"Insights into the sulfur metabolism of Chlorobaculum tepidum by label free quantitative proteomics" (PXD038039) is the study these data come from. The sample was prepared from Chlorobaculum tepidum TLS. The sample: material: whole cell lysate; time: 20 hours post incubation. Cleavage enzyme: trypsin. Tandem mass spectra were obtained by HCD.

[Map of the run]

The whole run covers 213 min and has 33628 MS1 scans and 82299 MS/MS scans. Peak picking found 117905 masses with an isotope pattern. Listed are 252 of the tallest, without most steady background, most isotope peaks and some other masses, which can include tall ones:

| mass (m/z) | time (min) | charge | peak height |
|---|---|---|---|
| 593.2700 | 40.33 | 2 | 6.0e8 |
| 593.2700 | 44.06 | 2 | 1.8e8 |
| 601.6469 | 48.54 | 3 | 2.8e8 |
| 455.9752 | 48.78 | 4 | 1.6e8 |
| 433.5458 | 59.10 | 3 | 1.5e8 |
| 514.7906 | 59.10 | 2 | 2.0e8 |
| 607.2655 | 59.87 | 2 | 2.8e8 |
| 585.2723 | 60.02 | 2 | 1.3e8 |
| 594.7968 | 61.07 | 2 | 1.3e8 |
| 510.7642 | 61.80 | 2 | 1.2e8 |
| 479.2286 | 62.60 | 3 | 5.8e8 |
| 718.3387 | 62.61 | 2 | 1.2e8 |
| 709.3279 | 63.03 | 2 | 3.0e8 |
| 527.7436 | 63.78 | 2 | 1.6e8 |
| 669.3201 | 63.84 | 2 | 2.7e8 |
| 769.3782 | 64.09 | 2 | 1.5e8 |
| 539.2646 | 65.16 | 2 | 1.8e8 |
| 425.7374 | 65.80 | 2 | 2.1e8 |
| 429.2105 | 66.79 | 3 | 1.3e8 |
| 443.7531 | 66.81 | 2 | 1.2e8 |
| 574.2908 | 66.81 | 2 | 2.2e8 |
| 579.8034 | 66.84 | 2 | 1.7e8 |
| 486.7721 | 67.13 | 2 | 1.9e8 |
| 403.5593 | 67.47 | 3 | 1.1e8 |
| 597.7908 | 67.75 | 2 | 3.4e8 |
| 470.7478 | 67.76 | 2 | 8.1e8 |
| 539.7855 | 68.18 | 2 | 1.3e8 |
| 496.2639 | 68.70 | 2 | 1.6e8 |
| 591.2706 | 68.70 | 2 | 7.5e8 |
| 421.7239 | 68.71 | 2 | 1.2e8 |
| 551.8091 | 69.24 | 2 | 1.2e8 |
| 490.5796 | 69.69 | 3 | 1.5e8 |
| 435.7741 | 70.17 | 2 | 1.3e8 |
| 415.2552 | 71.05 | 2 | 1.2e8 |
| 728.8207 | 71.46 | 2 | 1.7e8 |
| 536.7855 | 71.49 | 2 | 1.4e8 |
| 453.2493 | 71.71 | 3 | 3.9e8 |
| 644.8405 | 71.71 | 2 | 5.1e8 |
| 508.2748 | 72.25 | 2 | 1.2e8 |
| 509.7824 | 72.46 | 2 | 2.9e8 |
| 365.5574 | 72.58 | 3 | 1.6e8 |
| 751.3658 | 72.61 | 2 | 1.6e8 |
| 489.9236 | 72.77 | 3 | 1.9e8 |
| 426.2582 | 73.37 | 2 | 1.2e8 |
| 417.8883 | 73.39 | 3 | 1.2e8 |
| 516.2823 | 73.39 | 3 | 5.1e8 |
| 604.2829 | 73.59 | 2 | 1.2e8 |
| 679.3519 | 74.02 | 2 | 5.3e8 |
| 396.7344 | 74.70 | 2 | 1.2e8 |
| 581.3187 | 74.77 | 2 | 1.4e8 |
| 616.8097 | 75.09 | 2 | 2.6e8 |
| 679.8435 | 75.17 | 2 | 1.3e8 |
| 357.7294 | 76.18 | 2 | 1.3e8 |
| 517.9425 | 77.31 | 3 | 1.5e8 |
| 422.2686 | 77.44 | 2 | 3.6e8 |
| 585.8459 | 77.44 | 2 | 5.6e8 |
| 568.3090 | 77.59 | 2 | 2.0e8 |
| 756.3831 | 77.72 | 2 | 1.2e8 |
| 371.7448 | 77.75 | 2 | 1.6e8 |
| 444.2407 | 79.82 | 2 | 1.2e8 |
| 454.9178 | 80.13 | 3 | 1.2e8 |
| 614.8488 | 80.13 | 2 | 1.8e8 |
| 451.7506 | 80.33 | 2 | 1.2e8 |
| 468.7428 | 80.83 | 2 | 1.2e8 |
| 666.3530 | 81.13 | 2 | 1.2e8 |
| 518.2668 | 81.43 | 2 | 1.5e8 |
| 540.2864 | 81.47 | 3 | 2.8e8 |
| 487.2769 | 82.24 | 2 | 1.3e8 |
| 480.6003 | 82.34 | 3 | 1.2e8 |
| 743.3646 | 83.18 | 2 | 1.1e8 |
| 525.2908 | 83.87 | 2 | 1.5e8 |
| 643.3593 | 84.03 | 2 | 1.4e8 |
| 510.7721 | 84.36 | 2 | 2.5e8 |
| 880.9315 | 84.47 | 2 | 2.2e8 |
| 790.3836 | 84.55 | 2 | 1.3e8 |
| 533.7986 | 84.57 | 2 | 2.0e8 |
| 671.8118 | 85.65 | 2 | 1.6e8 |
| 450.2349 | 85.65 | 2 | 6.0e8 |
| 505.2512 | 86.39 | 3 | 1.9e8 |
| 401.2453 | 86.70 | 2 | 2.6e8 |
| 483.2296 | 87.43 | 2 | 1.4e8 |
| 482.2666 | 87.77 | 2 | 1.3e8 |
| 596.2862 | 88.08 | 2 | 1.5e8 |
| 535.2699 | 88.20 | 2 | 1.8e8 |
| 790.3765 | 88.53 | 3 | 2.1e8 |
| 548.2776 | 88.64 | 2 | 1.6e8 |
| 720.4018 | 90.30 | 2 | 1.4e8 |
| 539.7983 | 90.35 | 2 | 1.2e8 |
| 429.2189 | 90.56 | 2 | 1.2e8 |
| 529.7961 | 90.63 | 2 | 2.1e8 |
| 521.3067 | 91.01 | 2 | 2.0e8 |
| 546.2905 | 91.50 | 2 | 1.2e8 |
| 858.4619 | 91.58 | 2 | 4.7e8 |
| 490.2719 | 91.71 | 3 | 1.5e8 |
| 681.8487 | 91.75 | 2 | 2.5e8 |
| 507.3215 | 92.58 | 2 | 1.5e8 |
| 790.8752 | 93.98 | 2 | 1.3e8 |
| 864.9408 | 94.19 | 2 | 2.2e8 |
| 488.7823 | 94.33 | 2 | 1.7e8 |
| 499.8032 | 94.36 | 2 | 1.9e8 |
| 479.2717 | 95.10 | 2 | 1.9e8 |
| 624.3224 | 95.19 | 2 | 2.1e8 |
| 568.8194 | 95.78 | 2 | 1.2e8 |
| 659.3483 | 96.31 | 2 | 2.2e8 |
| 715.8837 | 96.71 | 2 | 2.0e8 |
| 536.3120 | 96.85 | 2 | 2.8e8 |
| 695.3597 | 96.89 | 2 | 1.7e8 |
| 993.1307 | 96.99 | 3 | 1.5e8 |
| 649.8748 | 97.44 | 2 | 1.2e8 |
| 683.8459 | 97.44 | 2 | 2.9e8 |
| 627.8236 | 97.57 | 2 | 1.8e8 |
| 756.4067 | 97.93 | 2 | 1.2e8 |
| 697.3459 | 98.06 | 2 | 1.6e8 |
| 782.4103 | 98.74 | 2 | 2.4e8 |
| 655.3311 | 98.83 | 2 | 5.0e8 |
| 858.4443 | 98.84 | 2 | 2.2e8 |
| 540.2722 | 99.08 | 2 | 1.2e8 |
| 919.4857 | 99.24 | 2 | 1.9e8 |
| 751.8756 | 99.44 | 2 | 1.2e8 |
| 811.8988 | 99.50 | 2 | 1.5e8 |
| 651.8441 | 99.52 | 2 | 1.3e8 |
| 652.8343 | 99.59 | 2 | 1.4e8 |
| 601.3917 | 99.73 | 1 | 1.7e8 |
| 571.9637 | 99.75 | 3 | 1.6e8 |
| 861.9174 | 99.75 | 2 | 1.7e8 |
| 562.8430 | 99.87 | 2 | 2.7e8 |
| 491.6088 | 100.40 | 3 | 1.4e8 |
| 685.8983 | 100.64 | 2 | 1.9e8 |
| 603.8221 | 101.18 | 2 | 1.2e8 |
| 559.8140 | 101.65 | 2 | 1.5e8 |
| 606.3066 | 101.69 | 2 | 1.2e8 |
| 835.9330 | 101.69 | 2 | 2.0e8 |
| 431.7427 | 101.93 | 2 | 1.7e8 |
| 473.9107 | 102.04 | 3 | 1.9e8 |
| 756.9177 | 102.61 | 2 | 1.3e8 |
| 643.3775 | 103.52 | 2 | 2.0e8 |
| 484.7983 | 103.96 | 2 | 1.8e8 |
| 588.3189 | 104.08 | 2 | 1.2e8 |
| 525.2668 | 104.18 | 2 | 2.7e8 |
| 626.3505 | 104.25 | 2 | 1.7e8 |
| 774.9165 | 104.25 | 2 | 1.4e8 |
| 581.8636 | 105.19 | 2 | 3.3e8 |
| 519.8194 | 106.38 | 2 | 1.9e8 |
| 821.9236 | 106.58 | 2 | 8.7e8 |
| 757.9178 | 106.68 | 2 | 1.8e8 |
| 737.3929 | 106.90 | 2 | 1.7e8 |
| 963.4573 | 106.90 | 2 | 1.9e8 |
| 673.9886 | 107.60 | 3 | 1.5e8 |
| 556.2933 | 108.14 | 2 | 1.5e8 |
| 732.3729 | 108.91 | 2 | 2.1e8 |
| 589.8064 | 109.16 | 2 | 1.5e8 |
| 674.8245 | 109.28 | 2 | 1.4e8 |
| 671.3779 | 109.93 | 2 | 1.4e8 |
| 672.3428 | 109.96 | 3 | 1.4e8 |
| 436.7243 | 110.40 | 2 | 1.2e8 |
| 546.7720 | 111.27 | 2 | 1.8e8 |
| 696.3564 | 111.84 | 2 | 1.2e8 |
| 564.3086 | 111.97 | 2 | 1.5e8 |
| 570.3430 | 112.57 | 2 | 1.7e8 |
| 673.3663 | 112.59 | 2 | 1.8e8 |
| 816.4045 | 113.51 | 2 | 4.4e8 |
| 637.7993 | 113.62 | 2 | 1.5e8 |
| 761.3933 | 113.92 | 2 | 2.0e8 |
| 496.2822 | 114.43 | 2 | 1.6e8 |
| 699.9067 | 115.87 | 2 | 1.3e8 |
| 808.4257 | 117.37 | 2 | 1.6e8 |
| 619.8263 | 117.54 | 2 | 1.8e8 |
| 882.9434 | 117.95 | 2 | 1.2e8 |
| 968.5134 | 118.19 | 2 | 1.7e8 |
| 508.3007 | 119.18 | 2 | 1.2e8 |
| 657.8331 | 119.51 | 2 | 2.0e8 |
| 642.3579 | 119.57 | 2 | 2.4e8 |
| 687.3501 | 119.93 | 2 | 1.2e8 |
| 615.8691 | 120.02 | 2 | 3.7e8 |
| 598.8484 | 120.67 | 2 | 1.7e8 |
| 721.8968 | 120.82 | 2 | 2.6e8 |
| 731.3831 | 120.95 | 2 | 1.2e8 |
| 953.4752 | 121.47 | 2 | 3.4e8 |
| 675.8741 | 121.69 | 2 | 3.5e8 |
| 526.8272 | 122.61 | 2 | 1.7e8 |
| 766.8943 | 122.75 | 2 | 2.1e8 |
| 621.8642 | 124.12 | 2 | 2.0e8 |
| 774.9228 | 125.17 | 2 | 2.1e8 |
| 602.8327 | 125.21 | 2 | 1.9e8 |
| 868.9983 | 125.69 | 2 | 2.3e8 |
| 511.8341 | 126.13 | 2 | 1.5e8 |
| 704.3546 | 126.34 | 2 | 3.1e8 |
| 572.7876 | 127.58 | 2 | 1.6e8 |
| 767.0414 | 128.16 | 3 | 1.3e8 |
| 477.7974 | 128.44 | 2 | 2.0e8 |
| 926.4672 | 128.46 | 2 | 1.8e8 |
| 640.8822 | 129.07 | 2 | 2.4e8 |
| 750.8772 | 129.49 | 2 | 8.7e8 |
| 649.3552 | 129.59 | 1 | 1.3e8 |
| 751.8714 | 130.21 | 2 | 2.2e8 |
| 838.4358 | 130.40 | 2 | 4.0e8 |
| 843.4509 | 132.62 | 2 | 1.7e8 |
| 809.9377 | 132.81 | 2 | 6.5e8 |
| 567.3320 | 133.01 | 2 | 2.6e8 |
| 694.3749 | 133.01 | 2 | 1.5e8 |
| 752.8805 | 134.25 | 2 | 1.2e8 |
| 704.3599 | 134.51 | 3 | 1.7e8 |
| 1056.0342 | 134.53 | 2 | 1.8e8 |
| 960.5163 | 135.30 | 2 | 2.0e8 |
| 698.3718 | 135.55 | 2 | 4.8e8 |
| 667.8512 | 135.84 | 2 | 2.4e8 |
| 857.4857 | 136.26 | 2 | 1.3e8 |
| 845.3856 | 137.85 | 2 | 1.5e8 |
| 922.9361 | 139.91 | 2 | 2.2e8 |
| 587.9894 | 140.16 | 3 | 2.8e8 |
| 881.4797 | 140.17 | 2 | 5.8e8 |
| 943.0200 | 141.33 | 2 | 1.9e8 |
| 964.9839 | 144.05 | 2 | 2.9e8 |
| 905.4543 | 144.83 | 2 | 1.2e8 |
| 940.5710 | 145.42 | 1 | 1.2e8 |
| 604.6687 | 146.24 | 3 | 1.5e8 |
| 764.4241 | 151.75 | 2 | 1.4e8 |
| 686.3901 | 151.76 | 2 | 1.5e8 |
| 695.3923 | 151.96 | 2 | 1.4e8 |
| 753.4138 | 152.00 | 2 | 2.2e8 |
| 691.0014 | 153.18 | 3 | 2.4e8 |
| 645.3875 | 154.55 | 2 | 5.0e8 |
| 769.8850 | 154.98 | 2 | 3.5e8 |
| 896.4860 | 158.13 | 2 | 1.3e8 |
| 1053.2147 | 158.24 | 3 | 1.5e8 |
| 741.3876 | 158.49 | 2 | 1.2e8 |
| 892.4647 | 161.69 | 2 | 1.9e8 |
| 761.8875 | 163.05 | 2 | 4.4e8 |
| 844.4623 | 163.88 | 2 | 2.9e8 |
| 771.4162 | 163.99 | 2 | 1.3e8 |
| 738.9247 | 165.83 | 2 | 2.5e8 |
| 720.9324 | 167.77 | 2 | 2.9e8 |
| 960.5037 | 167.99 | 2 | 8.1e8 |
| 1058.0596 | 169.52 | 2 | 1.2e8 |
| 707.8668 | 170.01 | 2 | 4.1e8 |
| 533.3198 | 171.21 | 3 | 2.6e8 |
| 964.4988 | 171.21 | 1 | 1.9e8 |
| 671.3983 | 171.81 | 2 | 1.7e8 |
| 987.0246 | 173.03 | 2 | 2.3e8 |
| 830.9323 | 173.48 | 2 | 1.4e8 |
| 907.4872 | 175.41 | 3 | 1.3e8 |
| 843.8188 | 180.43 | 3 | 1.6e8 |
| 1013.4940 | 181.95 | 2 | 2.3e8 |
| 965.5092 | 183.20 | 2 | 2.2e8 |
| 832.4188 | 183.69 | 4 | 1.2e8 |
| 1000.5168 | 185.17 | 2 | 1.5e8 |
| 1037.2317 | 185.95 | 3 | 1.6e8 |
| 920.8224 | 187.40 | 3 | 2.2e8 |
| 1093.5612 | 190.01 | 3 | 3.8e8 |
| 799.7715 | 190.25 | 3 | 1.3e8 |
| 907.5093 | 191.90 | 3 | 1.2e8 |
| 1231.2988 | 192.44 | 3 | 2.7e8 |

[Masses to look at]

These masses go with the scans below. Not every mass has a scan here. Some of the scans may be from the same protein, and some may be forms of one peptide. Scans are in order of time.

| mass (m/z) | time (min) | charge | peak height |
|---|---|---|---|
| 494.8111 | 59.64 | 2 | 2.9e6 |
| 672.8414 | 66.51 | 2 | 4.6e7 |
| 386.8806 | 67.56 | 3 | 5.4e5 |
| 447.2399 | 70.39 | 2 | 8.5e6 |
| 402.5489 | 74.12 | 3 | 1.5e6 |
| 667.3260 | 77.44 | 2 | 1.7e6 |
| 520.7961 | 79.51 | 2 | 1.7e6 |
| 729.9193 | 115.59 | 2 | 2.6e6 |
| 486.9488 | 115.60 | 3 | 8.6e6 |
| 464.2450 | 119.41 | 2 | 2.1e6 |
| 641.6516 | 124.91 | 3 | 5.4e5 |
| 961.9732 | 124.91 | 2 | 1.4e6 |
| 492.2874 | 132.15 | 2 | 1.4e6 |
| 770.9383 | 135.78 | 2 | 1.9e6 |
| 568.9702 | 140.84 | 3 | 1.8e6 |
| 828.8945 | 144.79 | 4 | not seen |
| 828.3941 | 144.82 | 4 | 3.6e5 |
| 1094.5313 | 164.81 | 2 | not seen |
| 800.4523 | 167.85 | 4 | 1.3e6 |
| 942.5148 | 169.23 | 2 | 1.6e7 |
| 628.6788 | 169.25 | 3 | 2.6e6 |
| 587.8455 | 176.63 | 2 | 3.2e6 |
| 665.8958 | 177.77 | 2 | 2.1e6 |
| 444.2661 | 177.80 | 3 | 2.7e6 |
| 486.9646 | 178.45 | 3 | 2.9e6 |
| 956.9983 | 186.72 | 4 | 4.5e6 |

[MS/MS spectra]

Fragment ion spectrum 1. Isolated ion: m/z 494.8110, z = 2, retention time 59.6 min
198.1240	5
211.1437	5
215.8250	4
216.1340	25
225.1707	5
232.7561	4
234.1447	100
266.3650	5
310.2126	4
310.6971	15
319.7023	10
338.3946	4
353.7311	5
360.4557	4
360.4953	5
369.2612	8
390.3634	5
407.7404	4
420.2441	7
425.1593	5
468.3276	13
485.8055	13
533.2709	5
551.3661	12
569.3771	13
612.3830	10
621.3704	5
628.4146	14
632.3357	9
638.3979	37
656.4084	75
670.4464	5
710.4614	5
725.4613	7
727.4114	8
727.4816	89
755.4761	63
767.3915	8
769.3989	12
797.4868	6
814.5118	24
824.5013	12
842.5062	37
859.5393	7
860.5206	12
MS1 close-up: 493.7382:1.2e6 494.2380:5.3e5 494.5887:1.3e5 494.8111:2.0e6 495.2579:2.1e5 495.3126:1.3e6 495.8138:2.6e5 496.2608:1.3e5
Interpretation: RIVVTSVSK (high)
Peak annotations: 216.1340 = y2-18, 234.1447 = y2, 319.7023 = b6-18^2, 369.2612 = b3, 420.2441 = y4, 468.3276 = b4, 485.8055 = precursor-18^2, 551.3661 = b5-18, 569.3771 = b5, 628.4146 = a6, 638.3979 = b6-18, 656.4084 = b6, 727.4816 = a7, 755.4761 = b7, 814.5118 = a8, 824.5013 = b8-18, 842.5062 = b8

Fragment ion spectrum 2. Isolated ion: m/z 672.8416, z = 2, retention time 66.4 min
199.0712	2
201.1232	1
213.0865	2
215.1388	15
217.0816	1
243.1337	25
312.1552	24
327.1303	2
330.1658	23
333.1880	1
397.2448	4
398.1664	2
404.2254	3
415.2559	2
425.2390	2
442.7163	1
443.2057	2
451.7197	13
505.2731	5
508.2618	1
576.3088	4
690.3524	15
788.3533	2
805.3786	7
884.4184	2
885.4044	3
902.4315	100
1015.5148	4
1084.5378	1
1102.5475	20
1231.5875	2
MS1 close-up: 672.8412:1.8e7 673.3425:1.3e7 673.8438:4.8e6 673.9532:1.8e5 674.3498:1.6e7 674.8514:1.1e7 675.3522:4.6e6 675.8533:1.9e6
Interpretation: LESLPDNATASAR (high)
Peak annotations: 199.0712 = internal ES-18, 201.1232 = internal SL, 213.0865 = internal PD, 215.1388 = a2, 217.0816 = internal ES, 243.1337 = b2, 312.1552 = b3-18, 327.1303 = internal PDN, 330.1658 = b3, 333.1880 = y3, 398.1664 = internal PDNA, 404.2254 = y4, 425.2390 = b4-18, 442.7163 = y9-18^2, 443.2057 = y9-17^2, 451.7197 = y9^2, 505.2731 = y5, 508.2618 = y10^2, 576.3088 = y6, 690.3524 = y7, 788.3533 = y8-17, 805.3786 = y8, 884.4184 = y9-18, 885.4044 = y9-17, 902.4315 = y9, 1015.5148 = y10, 1084.5378 = y11-18, 1102.5475 = y11, 1231.5875 = y12

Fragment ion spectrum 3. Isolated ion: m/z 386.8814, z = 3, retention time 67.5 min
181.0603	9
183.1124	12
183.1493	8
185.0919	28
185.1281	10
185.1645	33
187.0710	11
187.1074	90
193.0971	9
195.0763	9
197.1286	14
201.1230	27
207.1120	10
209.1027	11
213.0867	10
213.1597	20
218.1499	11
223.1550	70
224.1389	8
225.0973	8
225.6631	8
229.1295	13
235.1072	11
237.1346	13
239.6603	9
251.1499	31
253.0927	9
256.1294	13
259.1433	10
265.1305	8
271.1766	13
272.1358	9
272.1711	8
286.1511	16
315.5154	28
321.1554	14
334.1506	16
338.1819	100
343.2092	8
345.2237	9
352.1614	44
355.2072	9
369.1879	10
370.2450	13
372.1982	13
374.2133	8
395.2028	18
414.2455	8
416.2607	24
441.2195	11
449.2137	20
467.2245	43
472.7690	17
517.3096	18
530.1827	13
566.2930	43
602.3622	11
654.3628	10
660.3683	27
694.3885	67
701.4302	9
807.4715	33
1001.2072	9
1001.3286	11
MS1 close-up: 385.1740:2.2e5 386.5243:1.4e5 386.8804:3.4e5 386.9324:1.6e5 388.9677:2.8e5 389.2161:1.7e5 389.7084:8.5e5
Interpretation: DVHIKVEYR (high)
Peak annotations: 187.1074 = a2, 315.5154 = y7^3, 321.1554 = y2-17, 334.1506 = b3-18, 338.1819 = y2, 352.1614 = b3, 449.2137 = y3-18, 467.2245 = y3, 472.7690 = y7^2, 566.2930 = y4, 694.3885 = y5, 807.4715 = y6

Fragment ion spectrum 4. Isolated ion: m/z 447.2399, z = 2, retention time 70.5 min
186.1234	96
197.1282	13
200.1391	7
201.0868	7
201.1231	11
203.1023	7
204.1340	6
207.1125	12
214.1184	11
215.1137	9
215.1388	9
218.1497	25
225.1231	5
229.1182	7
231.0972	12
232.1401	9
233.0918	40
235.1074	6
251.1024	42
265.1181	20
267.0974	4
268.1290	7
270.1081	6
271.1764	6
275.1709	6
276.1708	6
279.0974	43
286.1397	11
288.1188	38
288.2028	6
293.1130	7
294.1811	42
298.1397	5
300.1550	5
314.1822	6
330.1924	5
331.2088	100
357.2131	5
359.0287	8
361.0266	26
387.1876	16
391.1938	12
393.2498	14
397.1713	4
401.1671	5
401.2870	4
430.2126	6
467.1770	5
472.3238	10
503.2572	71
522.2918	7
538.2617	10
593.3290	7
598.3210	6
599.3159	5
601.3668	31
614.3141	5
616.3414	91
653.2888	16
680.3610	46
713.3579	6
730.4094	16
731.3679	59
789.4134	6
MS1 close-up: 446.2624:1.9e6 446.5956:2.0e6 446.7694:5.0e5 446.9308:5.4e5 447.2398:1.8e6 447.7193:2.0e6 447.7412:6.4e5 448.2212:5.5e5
Interpretation: NVSAEVFK (high)
Peak annotations: 186.1234 = a2, 214.1184 = b2, 276.1708 = y2-18, 294.1811 = y2, 393.2498 = y3, 522.2918 = y4, 593.3290 = y5, 680.3610 = y6
Probable co-eluting peptide: YDLGDVGR, 2+, precursor 447.72. Ions: 232.1401 = y2, 279.0974 = b2, 331.2088 = y3, 503.2572 = y5, 616.3414 = y6, 731.3679 = y7

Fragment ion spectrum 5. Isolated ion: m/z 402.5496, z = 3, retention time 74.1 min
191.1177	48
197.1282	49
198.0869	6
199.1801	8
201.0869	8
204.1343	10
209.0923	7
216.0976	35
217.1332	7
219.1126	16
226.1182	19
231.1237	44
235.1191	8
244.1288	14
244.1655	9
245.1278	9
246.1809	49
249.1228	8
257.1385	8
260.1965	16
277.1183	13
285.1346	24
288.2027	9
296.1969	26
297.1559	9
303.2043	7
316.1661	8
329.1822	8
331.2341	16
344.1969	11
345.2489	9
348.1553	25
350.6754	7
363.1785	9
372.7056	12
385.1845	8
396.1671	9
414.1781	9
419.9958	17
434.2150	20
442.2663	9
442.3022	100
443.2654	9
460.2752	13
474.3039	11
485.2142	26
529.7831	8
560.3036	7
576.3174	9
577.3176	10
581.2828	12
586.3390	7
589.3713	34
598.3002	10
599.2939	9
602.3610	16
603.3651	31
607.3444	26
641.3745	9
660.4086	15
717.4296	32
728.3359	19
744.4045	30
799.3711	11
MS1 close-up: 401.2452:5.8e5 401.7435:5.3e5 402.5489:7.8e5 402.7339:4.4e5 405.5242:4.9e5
Interpretation: FADKHFEALK (high)
Peak annotations: 191.1177 = a2, 219.1126 = b2, 260.1965 = y2, 331.2341 = y3, 372.7056 = y6^2, 442.2663 = y4-18, 460.2752 = y4, 529.7831 = y9^2, 581.2828 = b5-18, 599.2939 = b5, 607.3444 = y5, 744.4045 = y6
Probable co-eluting peptide: SGAFPVVK, 2+, precursor 402.73. Ions: 216.0976 = b3, 246.1809 = y2, 345.2489 = y3, 442.3022 = y4, 589.3713 = y5, 660.4086 = y6, 717.4296 = y7

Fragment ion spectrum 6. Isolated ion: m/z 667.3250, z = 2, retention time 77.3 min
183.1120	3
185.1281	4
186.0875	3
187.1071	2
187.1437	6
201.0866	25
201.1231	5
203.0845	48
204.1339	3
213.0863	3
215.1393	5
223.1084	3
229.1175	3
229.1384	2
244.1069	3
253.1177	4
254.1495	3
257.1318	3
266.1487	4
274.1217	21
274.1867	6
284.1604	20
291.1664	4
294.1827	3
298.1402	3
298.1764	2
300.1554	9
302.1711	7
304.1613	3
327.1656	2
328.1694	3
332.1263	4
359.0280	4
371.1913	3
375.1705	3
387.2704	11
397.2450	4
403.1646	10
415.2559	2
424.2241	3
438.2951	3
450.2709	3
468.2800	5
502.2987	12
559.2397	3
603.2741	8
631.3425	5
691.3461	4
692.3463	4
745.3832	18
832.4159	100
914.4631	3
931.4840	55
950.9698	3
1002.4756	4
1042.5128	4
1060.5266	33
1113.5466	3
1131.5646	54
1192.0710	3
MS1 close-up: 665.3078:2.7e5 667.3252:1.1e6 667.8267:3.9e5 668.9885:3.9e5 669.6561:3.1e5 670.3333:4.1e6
Interpretation: AMAEVSNEDIVR (high)
Peak annotations: 187.1071 = internal VS, 201.0866 = internal AE, 201.1231 = internal EV-28, 203.0845 = b2, 229.1175 = internal EV, 274.1217 = b3, 274.1867 = y2, 300.1554 = internal AEV, 332.1263 = internal MAE, 375.1705 = a4, 387.2704 = y3, 403.1646 = b4, 502.2987 = y4, 631.3425 = y5, 745.3832 = y6, 832.4159 = y7, 914.4631 = y8-17, 931.4840 = y8, 1042.5128 = y9-18, 1060.5266 = y9, 1113.5466 = y10-18, 1131.5646 = y10

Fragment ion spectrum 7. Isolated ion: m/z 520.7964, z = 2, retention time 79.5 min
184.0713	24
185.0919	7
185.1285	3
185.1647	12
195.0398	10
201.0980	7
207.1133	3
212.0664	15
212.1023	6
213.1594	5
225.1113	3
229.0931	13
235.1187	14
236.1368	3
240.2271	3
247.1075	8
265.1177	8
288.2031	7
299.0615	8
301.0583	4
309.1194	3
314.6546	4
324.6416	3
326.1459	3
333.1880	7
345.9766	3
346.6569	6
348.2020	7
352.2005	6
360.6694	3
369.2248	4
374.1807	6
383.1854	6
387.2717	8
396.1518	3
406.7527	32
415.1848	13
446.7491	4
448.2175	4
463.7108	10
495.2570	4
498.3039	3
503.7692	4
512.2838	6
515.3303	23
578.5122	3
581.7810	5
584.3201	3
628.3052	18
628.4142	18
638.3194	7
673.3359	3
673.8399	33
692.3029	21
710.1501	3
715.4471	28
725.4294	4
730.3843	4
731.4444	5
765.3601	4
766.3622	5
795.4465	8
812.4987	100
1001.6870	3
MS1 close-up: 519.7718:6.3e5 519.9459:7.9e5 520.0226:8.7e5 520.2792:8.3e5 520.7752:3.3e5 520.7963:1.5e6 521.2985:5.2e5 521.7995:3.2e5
Interpretation: NNPSIQVLR (high)
Peak annotations: 185.0919 = internal PS, 185.1647 = internal VL-28, 201.0980 = a2, 212.0664 = b2-17, 212.1023 = internal NP, 213.1594 = internal VL, 229.0931 = b2, 288.2031 = y2, 309.1194 = b3-17, 326.1459 = b3, 387.2717 = y3, 396.1518 = b4-17, 406.7527 = y7^2, 498.3039 = y4-17, 512.2838 = precursor-17^2, 515.3303 = y4, 628.4142 = y5, 715.4471 = y6, 812.4987 = y7

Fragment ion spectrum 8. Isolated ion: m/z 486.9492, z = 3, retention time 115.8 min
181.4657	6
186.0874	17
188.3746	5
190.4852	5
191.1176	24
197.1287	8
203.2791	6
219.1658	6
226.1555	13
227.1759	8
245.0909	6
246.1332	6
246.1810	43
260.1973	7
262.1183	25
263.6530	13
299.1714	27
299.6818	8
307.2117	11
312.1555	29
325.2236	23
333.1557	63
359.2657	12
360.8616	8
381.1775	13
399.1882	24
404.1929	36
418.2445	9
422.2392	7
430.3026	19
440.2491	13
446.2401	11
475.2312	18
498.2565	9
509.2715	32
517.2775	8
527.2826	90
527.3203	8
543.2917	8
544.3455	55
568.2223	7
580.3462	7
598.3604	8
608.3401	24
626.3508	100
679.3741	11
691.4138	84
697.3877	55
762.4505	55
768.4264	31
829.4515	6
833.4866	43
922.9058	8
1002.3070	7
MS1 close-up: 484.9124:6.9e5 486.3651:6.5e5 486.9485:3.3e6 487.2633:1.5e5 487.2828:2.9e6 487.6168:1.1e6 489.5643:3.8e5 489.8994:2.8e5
Interpretation: KPVDSVAAFNAIVK (high)
Peak annotations: 186.0874 = internal NA, 197.1287 = internal PV, 226.1555 = b2, 246.1810 = y2, 262.1183 = internal FN, 299.1714 = internal NAI, 307.2117 = b3-18, 312.1555 = internal PVD, 325.2236 = b3, 333.1557 = internal AFN, 359.2657 = y3, 399.1882 = internal PVDS, 404.1929 = internal AAFN, 422.2392 = b4-18, 430.3026 = y4, 440.2491 = b4, 446.2401 = internal FNAI, 498.2565 = internal PVDSV, 509.2715 = b5-18, 527.2826 = b5, 527.3203 = y5-17, 544.3455 = y5, 598.3604 = a6, 608.3401 = b6-18, 626.3508 = b6, 679.3741 = b7-18, 691.4138 = y6, 697.3877 = b7, 762.4505 = y7, 768.4264 = b8, 833.4866 = y8

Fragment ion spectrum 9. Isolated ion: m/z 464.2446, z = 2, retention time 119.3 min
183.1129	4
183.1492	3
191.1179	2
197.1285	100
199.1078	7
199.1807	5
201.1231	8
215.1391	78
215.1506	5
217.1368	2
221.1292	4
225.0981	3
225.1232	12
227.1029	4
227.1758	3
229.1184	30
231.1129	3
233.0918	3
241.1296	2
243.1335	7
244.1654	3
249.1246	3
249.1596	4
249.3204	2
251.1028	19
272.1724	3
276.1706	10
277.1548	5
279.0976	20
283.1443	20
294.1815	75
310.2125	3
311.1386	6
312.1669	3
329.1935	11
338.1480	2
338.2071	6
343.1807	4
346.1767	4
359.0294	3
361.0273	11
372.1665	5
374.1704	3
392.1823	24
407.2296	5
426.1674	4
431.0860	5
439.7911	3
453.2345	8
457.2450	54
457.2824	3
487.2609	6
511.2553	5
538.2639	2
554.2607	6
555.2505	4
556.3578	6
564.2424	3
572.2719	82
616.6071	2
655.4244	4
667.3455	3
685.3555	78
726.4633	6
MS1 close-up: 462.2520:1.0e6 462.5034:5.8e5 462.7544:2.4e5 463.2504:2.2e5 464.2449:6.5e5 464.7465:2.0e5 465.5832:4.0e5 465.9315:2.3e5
Interpretation: EILDYFK (high)
Peak annotations: 199.1807 = internal IL-28, 201.1231 = internal LD-28, 215.1391 = a2, 225.1232 = b2-18, 227.1758 = internal IL, 229.1184 = internal LD, 243.1335 = b2, 251.1028 = internal DY-28, 276.1706 = y2-18, 277.1548 = y2-17, 279.0976 = internal DY, 283.1443 = internal YF-28, 294.1815 = y2, 311.1386 = internal YF, 338.2071 = b3-18, 343.1807 = y5^2, 392.1823 = internal LDY, 426.1674 = internal DYF, 453.2345 = b4-18, 457.2450 = y3, 554.2607 = y4-18, 555.2505 = y4-17, 572.2719 = y4, 667.3455 = y5-18, 685.3555 = y5

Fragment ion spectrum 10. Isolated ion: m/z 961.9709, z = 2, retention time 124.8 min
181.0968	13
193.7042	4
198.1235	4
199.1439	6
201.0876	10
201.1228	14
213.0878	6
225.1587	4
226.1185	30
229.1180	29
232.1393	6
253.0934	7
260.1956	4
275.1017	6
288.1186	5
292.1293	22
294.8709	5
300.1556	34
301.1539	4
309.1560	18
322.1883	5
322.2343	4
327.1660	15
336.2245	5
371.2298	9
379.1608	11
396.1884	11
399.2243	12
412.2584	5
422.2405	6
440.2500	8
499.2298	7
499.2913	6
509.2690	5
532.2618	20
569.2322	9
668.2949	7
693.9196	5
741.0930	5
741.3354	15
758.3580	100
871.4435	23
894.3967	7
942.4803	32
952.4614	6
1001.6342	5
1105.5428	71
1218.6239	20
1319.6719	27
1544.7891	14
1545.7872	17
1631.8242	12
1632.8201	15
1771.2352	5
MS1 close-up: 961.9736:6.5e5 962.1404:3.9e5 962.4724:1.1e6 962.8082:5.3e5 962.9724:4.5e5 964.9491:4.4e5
Interpretation: YQSPQTIYAIPEGGWGR (high)
Peak annotations: 198.1235 = internal PQ-28, 226.1185 = internal PQ, 232.1393 = y2, 275.1017 = b2-17, 292.1293 = b2, 309.1560 = internal PQT-18, 327.1660 = internal PQT, 379.1608 = b3, 440.2500 = internal PQTI, 532.2618 = y5, 741.3354 = y7-17, 758.3580 = y7, 871.4435 = y8, 942.4803 = y9, 1105.5428 = y10, 1218.6239 = y11, 1319.6719 = y12, 1544.7891 = y14, 1545.7872 = y14 M+1, 1631.8242 = y15, 1632.8201 = y15 M+1

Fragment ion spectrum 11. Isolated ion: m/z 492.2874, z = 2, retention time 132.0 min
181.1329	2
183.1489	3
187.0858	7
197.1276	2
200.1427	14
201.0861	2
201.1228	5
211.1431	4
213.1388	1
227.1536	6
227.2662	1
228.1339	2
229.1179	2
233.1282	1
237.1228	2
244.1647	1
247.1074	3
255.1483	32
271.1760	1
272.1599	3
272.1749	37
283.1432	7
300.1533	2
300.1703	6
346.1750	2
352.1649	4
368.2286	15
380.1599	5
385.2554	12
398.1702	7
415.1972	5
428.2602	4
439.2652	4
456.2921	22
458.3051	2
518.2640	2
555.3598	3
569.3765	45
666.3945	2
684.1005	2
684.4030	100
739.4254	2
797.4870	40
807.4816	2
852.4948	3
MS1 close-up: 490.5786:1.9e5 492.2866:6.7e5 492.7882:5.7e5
Interpretation: WLDIAPIR (high)
Peak annotations: 183.1489 = internal PI-28, 201.1228 = internal LD-28, 211.1431 = internal PI, 229.1179 = internal LD, 271.1760 = y2-17, 272.1749 = a2, 300.1533 = internal DIA, 300.1703 = b2, 368.2286 = y3-17, 385.2554 = y3, 415.1972 = b3, 439.2652 = y4-17, 456.2921 = y4, 569.3765 = y5, 666.3945 = y6-18, 684.4030 = y6, 797.4870 = y7

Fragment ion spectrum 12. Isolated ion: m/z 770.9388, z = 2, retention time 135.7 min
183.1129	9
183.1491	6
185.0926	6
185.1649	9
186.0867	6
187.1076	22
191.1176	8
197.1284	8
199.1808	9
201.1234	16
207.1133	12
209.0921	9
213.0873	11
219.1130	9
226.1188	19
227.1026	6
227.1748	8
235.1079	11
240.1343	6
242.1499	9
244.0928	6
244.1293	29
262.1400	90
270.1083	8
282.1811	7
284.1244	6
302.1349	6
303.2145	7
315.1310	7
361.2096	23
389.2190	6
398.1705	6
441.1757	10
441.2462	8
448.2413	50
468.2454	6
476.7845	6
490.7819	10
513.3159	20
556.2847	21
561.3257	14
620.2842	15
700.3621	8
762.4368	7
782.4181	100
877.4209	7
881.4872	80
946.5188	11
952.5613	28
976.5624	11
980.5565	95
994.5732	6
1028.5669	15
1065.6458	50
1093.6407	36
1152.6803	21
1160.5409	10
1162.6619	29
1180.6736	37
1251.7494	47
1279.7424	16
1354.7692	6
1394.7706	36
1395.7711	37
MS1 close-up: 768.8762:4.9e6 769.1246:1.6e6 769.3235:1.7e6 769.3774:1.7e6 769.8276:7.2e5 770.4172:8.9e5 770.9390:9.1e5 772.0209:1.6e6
Interpretation: SVGLRPGDVVISVDK (high)
Peak annotations: 183.1129 = internal IS-18, 187.1076 = b2, 201.1234 = internal IS, 226.1188 = b3-18, 244.1293 = b3, 262.1400 = y2, 270.1083 = internal PGD, 284.1244 = internal SVD-18, 302.1349 = internal SVD, 361.2096 = y3, 441.2462 = b9^2, 448.2413 = y4, 468.2454 = internal PGDVV, 490.7819 = b10^2, 513.3159 = b5, 561.3257 = y5, 782.4181 = b8, 881.4872 = b9, 952.5613 = a10, 980.5565 = b10, 1028.5669 = y10, 1065.6458 = a11, 1093.6407 = b11, 1152.6803 = a12, 1162.6619 = b12-18, 1180.6736 = b12, 1251.7494 = a13, 1279.7424 = b13, 1354.7692 = y13, 1394.7706 = b14, 1395.7711 = b14 M+1

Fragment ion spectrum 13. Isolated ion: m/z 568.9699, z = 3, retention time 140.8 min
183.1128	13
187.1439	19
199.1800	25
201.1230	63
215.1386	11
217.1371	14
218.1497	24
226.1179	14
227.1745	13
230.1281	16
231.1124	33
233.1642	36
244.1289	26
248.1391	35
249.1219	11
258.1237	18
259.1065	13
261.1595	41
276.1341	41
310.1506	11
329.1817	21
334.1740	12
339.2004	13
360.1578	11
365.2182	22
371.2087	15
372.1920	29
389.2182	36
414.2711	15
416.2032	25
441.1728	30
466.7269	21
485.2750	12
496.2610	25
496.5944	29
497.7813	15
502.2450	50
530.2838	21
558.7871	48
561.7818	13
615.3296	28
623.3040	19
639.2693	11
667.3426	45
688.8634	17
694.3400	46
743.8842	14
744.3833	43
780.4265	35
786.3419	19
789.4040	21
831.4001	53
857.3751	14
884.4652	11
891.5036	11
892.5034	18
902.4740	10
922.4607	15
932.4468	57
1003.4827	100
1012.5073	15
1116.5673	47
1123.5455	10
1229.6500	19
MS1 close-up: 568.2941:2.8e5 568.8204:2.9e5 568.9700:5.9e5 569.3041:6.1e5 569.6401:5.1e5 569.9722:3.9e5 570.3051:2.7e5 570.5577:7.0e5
Interpretation: SIQFLIATHAEEFAK (high)
Peak annotations: 183.1128 = y3^2, 199.1800 = internal LI-28, 201.1230 = b2, 218.1497 = y2, 227.1745 = internal LI, 233.1642 = internal FL-28, 248.1391 = internal QF-28, 261.1595 = internal FL, 276.1341 = internal QF, 310.1506 = internal ATH, 329.1817 = b3, 365.2182 = y3, 389.2182 = internal IQF, 416.2032 = y7^2, 466.7269 = y8^2, 502.2450 = y9^2, 558.7871 = y10^2, 615.3296 = y11^2, 623.3040 = y5, 688.8634 = y12^2, 694.3400 = y6, 743.8842 = y13-18^2, 744.3833 = b13^2, 831.4001 = y7, 932.4468 = y8, 1003.4827 = y9, 1116.5673 = y10, 1229.6500 = y11

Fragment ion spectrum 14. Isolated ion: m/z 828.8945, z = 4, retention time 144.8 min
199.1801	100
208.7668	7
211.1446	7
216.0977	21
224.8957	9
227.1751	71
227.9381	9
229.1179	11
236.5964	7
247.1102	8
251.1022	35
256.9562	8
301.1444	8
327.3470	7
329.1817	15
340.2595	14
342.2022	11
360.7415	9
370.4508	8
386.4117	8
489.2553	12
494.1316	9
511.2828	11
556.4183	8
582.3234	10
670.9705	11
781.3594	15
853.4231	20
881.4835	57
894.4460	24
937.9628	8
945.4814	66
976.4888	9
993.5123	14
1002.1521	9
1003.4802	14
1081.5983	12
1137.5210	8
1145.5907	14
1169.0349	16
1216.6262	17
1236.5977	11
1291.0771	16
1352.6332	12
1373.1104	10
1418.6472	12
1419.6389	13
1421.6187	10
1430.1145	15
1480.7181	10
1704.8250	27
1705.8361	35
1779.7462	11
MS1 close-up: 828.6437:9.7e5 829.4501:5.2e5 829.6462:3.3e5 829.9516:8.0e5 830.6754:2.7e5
Interpretation: IILLDYDESEDYHPQ(deam)KDNEVLYEWQR at M+1 (low) or IILLDYDESEDYHPQKDNEVLYEWQR at M+2 (very low) or IILLDYDESEDYHPQKDN(deam)EVLYEWQR at M+1 (very low)
A deamidated peptide is hard to tell from a heavier isotope of the unmodified one.
Peak annotations for the leading candidate: 199.1801 = a2, 227.1751 = b2, 229.1179 = internal LD, 301.1444 = y4-17^2, 340.2595 = b3, 342.2022 = internal LLD, 489.2553 = y3, 781.3594 = y5, 853.4231 = y13^2, 894.4460 = y6, 976.4888 = y7-17, 993.5123 = y7, 1003.4802 = y15^2, 1169.0349 = y18^2, 1236.5977 = y9, 1291.0771 = y20^2, 1421.6187 = y22-17^2, 1430.1145 = y22^2, 1705.8361 = y13

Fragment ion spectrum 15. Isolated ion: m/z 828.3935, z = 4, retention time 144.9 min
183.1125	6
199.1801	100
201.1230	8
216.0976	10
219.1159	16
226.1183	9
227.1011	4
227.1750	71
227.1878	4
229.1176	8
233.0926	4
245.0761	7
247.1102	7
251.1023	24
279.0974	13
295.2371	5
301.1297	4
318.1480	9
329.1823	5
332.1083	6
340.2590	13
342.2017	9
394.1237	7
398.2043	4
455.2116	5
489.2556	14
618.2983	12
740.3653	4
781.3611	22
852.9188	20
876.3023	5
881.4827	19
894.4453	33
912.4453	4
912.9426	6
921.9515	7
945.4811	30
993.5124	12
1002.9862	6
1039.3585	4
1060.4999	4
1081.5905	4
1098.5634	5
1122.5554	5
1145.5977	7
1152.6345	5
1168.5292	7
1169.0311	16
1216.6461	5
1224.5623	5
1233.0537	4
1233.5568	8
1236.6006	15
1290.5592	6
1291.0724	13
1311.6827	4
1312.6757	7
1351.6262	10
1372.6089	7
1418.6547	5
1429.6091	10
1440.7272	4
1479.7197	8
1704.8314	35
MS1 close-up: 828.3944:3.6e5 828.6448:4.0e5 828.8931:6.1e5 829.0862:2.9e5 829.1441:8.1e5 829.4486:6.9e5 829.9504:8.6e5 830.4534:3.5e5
Interpretation: IILLDYDESEDYHPQKDNEVLYEWQR (high)
Peak annotations: 199.1801 = a2, 201.1230 = internal LD-28, 226.1183 = internal PQ, 227.1750 = b2, 229.1176 = internal LD, 245.0761 = internal DE, 251.1023 = internal DY-28, 279.0974 = internal DY, 301.1297 = internal YH, 332.1083 = internal DES, 340.2590 = b3, 342.2017 = internal LLD, 394.1237 = internal DYD, 489.2556 = y3, 618.2983 = y4, 740.3653 = y11^2, 781.3611 = y5, 852.9188 = y13^2, 894.4453 = y6, 912.4453 = y14-18^2, 912.9426 = y14-17^2, 993.5124 = y7, 1002.9862 = y15^2, 1060.4999 = y16^2, 1122.5554 = y8, 1168.5292 = y18^2, 1169.0311 = y18^2 M+1, 1233.0537 = y19^2, 1233.5568 = y19^2 M+1, 1236.6006 = y9, 1290.5592 = y20^2, 1351.6262 = y10, 1429.6091 = y22^2, 1479.7197 = y11, 1704.8314 = y13

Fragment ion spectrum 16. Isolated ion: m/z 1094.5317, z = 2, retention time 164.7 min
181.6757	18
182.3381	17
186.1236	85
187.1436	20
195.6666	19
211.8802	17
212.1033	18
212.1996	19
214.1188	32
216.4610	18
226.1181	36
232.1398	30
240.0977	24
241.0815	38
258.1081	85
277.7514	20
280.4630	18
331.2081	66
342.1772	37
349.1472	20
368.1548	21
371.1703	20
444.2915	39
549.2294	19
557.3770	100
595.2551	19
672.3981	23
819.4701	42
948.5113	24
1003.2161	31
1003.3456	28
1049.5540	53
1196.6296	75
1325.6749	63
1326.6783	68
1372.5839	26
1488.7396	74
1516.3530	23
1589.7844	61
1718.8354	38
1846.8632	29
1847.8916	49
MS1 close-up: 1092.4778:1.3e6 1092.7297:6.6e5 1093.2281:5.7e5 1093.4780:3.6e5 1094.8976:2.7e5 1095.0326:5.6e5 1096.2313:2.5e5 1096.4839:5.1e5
Interpretation: NVQEQTYEFTEFDLLVGR (high)
Peak annotations: 186.1236 = a2, 214.1188 = b2, 232.1398 = y2, 240.0977 = internal QE-18, 258.1081 = internal QE, 331.2081 = y3, 342.1772 = b3, 444.2915 = y4, 557.3770 = y5, 672.3981 = y6, 819.4701 = y7, 948.5113 = y8, 1049.5540 = y9, 1196.6296 = y10, 1325.6749 = y11, 1326.6783 = y11 M+1, 1488.7396 = y12, 1589.7844 = y13, 1846.8632 = y15

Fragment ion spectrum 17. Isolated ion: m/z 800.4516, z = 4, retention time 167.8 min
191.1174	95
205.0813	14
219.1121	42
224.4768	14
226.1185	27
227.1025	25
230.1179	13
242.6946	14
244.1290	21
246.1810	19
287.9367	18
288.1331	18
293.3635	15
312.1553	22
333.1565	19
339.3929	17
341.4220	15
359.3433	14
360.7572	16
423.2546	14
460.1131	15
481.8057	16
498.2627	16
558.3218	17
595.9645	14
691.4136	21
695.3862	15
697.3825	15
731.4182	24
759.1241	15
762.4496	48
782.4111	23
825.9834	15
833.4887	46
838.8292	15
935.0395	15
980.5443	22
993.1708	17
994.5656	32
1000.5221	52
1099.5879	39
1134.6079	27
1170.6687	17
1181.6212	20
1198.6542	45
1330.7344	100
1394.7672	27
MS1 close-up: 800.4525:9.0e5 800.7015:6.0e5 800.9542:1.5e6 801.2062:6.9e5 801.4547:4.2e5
Compared with scan 8, the neutral mass is about 1739.95 Da heavier. Shared peaks include scan 8's y2, y6, y7 and y8.
Interpretation: AFSVGLRPGDVVISVDKKPVDSVAAFNAIVK (fairly high)
Peak annotations: 191.1174 = a2, 219.1121 = b2, 244.1290 = internal DK, 246.1810 = y2, 288.1331 = b3-18, 312.1553 = internal PVD, 333.1565 = internal AFN, 691.4136 = y6, 731.4182 = b7, 762.4496 = y7, 833.4887 = y8, 935.0395 = b18^2, 1000.5221 = b10, 1099.5879 = b11, 1134.6079 = y11, 1170.6687 = a12, 1181.6212 = b12-17, 1198.6542 = b12, 1330.7344 = y13

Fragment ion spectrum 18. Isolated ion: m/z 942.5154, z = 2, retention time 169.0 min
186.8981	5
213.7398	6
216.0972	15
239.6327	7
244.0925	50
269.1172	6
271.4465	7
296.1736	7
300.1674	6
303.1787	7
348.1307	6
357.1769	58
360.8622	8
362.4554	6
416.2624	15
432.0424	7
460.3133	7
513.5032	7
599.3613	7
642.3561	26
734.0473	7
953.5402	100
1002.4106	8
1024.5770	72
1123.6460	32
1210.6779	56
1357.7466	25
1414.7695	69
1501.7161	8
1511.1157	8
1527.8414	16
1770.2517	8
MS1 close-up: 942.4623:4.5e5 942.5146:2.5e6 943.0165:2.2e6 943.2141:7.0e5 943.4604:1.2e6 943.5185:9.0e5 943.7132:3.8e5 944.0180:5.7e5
Interpretation: NELLGFSVAPLTPELAGR (high)
Peak annotations: 216.0972 = a2, 244.0925 = b2, 303.1787 = y3, 357.1769 = b3, 416.2624 = y4, 642.3561 = y6, 953.5402 = y9, 1024.5770 = y10, 1123.6460 = y11, 1210.6779 = y12, 1357.7466 = y13, 1414.7695 = y14, 1527.8414 = y15

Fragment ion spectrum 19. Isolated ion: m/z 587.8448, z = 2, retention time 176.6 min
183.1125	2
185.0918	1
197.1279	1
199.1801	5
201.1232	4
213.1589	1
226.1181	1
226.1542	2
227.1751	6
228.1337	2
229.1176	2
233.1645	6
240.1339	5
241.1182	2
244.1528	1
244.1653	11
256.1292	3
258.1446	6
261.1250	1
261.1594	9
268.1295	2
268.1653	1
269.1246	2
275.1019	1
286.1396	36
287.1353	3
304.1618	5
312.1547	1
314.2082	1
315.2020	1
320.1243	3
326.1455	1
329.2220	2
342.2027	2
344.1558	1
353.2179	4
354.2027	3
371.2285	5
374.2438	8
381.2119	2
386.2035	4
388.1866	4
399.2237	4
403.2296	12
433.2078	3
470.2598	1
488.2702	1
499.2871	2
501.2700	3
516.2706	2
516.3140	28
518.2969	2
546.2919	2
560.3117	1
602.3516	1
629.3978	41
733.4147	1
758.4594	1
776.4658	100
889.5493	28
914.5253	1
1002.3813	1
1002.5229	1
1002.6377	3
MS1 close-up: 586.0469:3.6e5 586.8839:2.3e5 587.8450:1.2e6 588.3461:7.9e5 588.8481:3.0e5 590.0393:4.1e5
Interpretation: GDLLFLLVER (high)
Peak annotations: 199.1801 = internal LL-28, 201.1232 = internal DL-28, 213.1589 = internal LV, 227.1751 = internal LL, 229.1176 = internal DL, 233.1645 = internal LF-28, 258.1446 = a3, 261.1594 = internal LF, 268.1295 = b3-18, 286.1396 = b3, 287.1353 = y2-17, 304.1618 = y2, 315.2020 = y5^2, 342.2027 = internal DLL, 371.2285 = a4, 374.2438 = internal LLF, 381.2119 = b4-18, 386.2035 = y3-17, 399.2237 = b4, 403.2296 = y3, 499.2871 = y4-17, 516.3140 = y4, 518.2969 = a5, 546.2919 = b5, 629.3978 = y5, 758.4594 = y6-18, 776.4658 = y6, 889.5493 = y7, 1002.6377 = y8

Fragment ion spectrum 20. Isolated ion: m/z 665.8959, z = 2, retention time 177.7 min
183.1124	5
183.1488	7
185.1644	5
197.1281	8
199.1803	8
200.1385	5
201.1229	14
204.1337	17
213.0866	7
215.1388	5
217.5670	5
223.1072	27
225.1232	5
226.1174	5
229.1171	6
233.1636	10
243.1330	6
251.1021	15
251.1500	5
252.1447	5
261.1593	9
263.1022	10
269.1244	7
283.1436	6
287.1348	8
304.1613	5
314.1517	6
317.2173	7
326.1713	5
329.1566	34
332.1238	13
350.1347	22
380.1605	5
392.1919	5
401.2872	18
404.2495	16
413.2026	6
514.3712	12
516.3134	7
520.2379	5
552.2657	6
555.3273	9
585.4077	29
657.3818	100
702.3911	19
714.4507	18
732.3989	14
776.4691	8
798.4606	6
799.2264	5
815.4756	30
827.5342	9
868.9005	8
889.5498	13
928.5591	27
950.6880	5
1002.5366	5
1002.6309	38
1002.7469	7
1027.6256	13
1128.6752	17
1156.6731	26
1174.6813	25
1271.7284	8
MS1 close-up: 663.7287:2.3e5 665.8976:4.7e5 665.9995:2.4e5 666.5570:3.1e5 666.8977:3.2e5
Against scan 19, this peptide measures about 156.10 Da heavier. Recurring here: scan 19's y2, y4, y6, y7 and y8. Shifted by that mass: scan 19's b4 to 555.3273 (b5 here), b5 to 702.3911 (b6 here).
Interpretation: RGDLLFLLVER (high)
Peak annotations: 201.1229 = internal DL-28, 229.1171 = internal DL, 233.1636 = internal LF-28, 261.1593 = internal LF, 287.1348 = y2-17, 304.1613 = y2, 329.1566 = b3, 516.3134 = y4, 555.3273 = b5, 657.3818 = precursor-17^2, 702.3911 = b6, 776.4691 = y6, 815.4756 = b7, 889.5498 = y7, 928.5591 = b8, 1002.6309 = y8, 1027.6256 = b9, 1128.6752 = a10, 1156.6731 = b10, 1174.6813 = y10

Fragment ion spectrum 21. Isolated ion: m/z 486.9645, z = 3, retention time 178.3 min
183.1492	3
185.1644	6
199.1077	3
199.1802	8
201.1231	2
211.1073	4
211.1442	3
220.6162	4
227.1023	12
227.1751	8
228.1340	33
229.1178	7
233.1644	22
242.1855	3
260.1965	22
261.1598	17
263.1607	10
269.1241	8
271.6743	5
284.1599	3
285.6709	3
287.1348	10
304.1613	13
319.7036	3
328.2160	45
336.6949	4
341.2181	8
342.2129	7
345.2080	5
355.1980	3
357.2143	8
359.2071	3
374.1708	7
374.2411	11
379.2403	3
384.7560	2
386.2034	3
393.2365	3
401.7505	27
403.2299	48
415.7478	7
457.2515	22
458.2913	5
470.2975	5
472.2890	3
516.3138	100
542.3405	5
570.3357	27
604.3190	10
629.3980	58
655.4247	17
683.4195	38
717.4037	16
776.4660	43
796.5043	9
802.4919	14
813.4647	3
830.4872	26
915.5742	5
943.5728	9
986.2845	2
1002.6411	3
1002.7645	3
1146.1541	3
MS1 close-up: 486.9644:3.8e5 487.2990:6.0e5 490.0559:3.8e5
Relative to scan 20, this peptide measures about 128.09 Da heavier. Shared peaks include scan 20's y2, y4, y6 and y8. Shifted by that mass: scan 20's b3 to 457.2515 (b4 here), b5 to 683.4195 (b6 here), b6 to 830.4872 (b7 here), b7 to 943.5728 (b8 here).
Interpretation: KRGDLLFLLVER (high)
Peak annotations: 199.1802 = internal LL-28, 201.1231 = internal DL-28, 220.6162 = b4-17^2, 227.1751 = internal LL, 229.1178 = internal DL, 233.1644 = internal LF-28, 261.1598 = internal LF, 285.6709 = b5^2, 287.1348 = y2-17, 304.1613 = y2, 342.2129 = b6^2, 374.2411 = internal LLF, 386.2034 = y3-17, 403.2299 = y3, 415.7478 = b7^2, 457.2515 = b4, 472.2890 = b8^2, 516.3138 = y4, 542.3405 = a5, 570.3357 = b5, 629.3980 = y5, 655.4247 = a6, 683.4195 = b6, 776.4660 = y6, 802.4919 = a7, 813.4647 = b7-17, 830.4872 = b7, 915.5742 = a8, 943.5728 = b8, 1002.6411 = y8

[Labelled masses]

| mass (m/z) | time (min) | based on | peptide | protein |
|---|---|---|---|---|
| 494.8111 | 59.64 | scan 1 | RIVVTSVSK | Serine protease (Q8KCH4) |
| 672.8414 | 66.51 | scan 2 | LESLPDNATASAR | Serine protease (Q8KCH4) |
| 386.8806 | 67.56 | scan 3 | DVHIKVEYR | ATPase AAA-type core domain-containing protein (Q8KDQ2) |
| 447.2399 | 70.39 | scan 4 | NVSAEVFK | ATPase AAA-type core domain-containing protein (Q8KDQ2) |
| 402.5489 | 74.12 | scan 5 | FADKHFEALK | ATPase AAA-type core domain-containing protein (Q8KDQ2) |
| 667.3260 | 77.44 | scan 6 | AMAEVSNEDIVR | ATPase AAA-type core domain-containing protein (Q8KDQ2) |
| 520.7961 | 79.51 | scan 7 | NNPSIQVLR | ATPase AAA-type core domain-containing protein (Q8KDQ2) |
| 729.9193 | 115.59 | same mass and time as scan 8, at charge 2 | KPVDSVAAFNAIVK | Serine protease (Q8KCH4) |
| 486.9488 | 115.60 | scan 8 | KPVDSVAAFNAIVK | Serine protease (Q8KCH4) |
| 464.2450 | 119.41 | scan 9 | EILDYFK | ATPase AAA-type core domain-containing protein (Q8KDQ2) |
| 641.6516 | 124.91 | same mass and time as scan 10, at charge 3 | YQSPQTIYAIPEGGWGR | ATPase AAA-type core domain-containing protein (Q8KDQ2) |
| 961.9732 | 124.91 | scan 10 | YQSPQTIYAIPEGGWGR | ATPase AAA-type core domain-containing protein (Q8KDQ2) |
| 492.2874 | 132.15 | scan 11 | WLDIAPIR | ATPase AAA-type core domain-containing protein (Q8KDQ2) |
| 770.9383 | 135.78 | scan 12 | SVGLRPGDVVISVDK | Serine protease (Q8KCH4) |
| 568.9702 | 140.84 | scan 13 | SIQFLIATHAEEFAK | ATPase AAA-type core domain-containing protein (Q8KDQ2) |
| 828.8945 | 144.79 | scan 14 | IILLDYDESEDYHPQ(deam)KDNEVLYEWQR at M+1 (uncertain) | ATPase AAA-type core domain-containing protein (Q8KDQ2) |
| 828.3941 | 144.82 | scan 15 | IILLDYDESEDYHPQKDNEVLYEWQR | ATPase AAA-type core domain-containing protein (Q8KDQ2) |
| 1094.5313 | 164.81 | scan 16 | NVQEQTYEFTEFDLLVGR | ATPase AAA-type core domain-containing protein (Q8KDQ2) |
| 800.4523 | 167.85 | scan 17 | AFSVGLRPGDVVISVDKKPVDSVAAFNAIVK | Serine protease (Q8KCH4) |
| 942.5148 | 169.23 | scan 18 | NELLGFSVAPLTPELAGR | Serine protease (Q8KCH4) |
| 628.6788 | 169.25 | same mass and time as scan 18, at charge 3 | NELLGFSVAPLTPELAGR | Serine protease (Q8KCH4) |
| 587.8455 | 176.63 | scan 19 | GDLLFLLVER | Serine protease (Q8KCH4) |
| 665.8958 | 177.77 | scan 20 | RGDLLFLLVER | Serine protease (Q8KCH4) |
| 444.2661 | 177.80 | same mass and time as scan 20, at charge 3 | RGDLLFLLVER | Serine protease (Q8KCH4) |
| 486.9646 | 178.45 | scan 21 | KRGDLLFLLVER | Serine protease (Q8KCH4) |
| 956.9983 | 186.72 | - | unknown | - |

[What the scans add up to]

- Scans 1, 2, 8, 12, 17, 18, 19, 20 and 21: 9 peptides of Serine protease (CT1447, Q8KCH4). These scans cover residues 394-406, 412-429, 438-446, 450-480 and 483-494 of its 505 residues.
- Scans 3, 4, 5, 6, 7, 9, 10, 11, 13, 14, 15 and 16: 11 peptides of ATPase AAA-type core domain-containing protein (CT0993, Q8KDQ2). These scans cover residues 15-32, 128-144, 170-177, 231-239, 288-294, 301-315, 342-353, 404-413, 422-447, 503-510 and 539-547 of its 585 residues.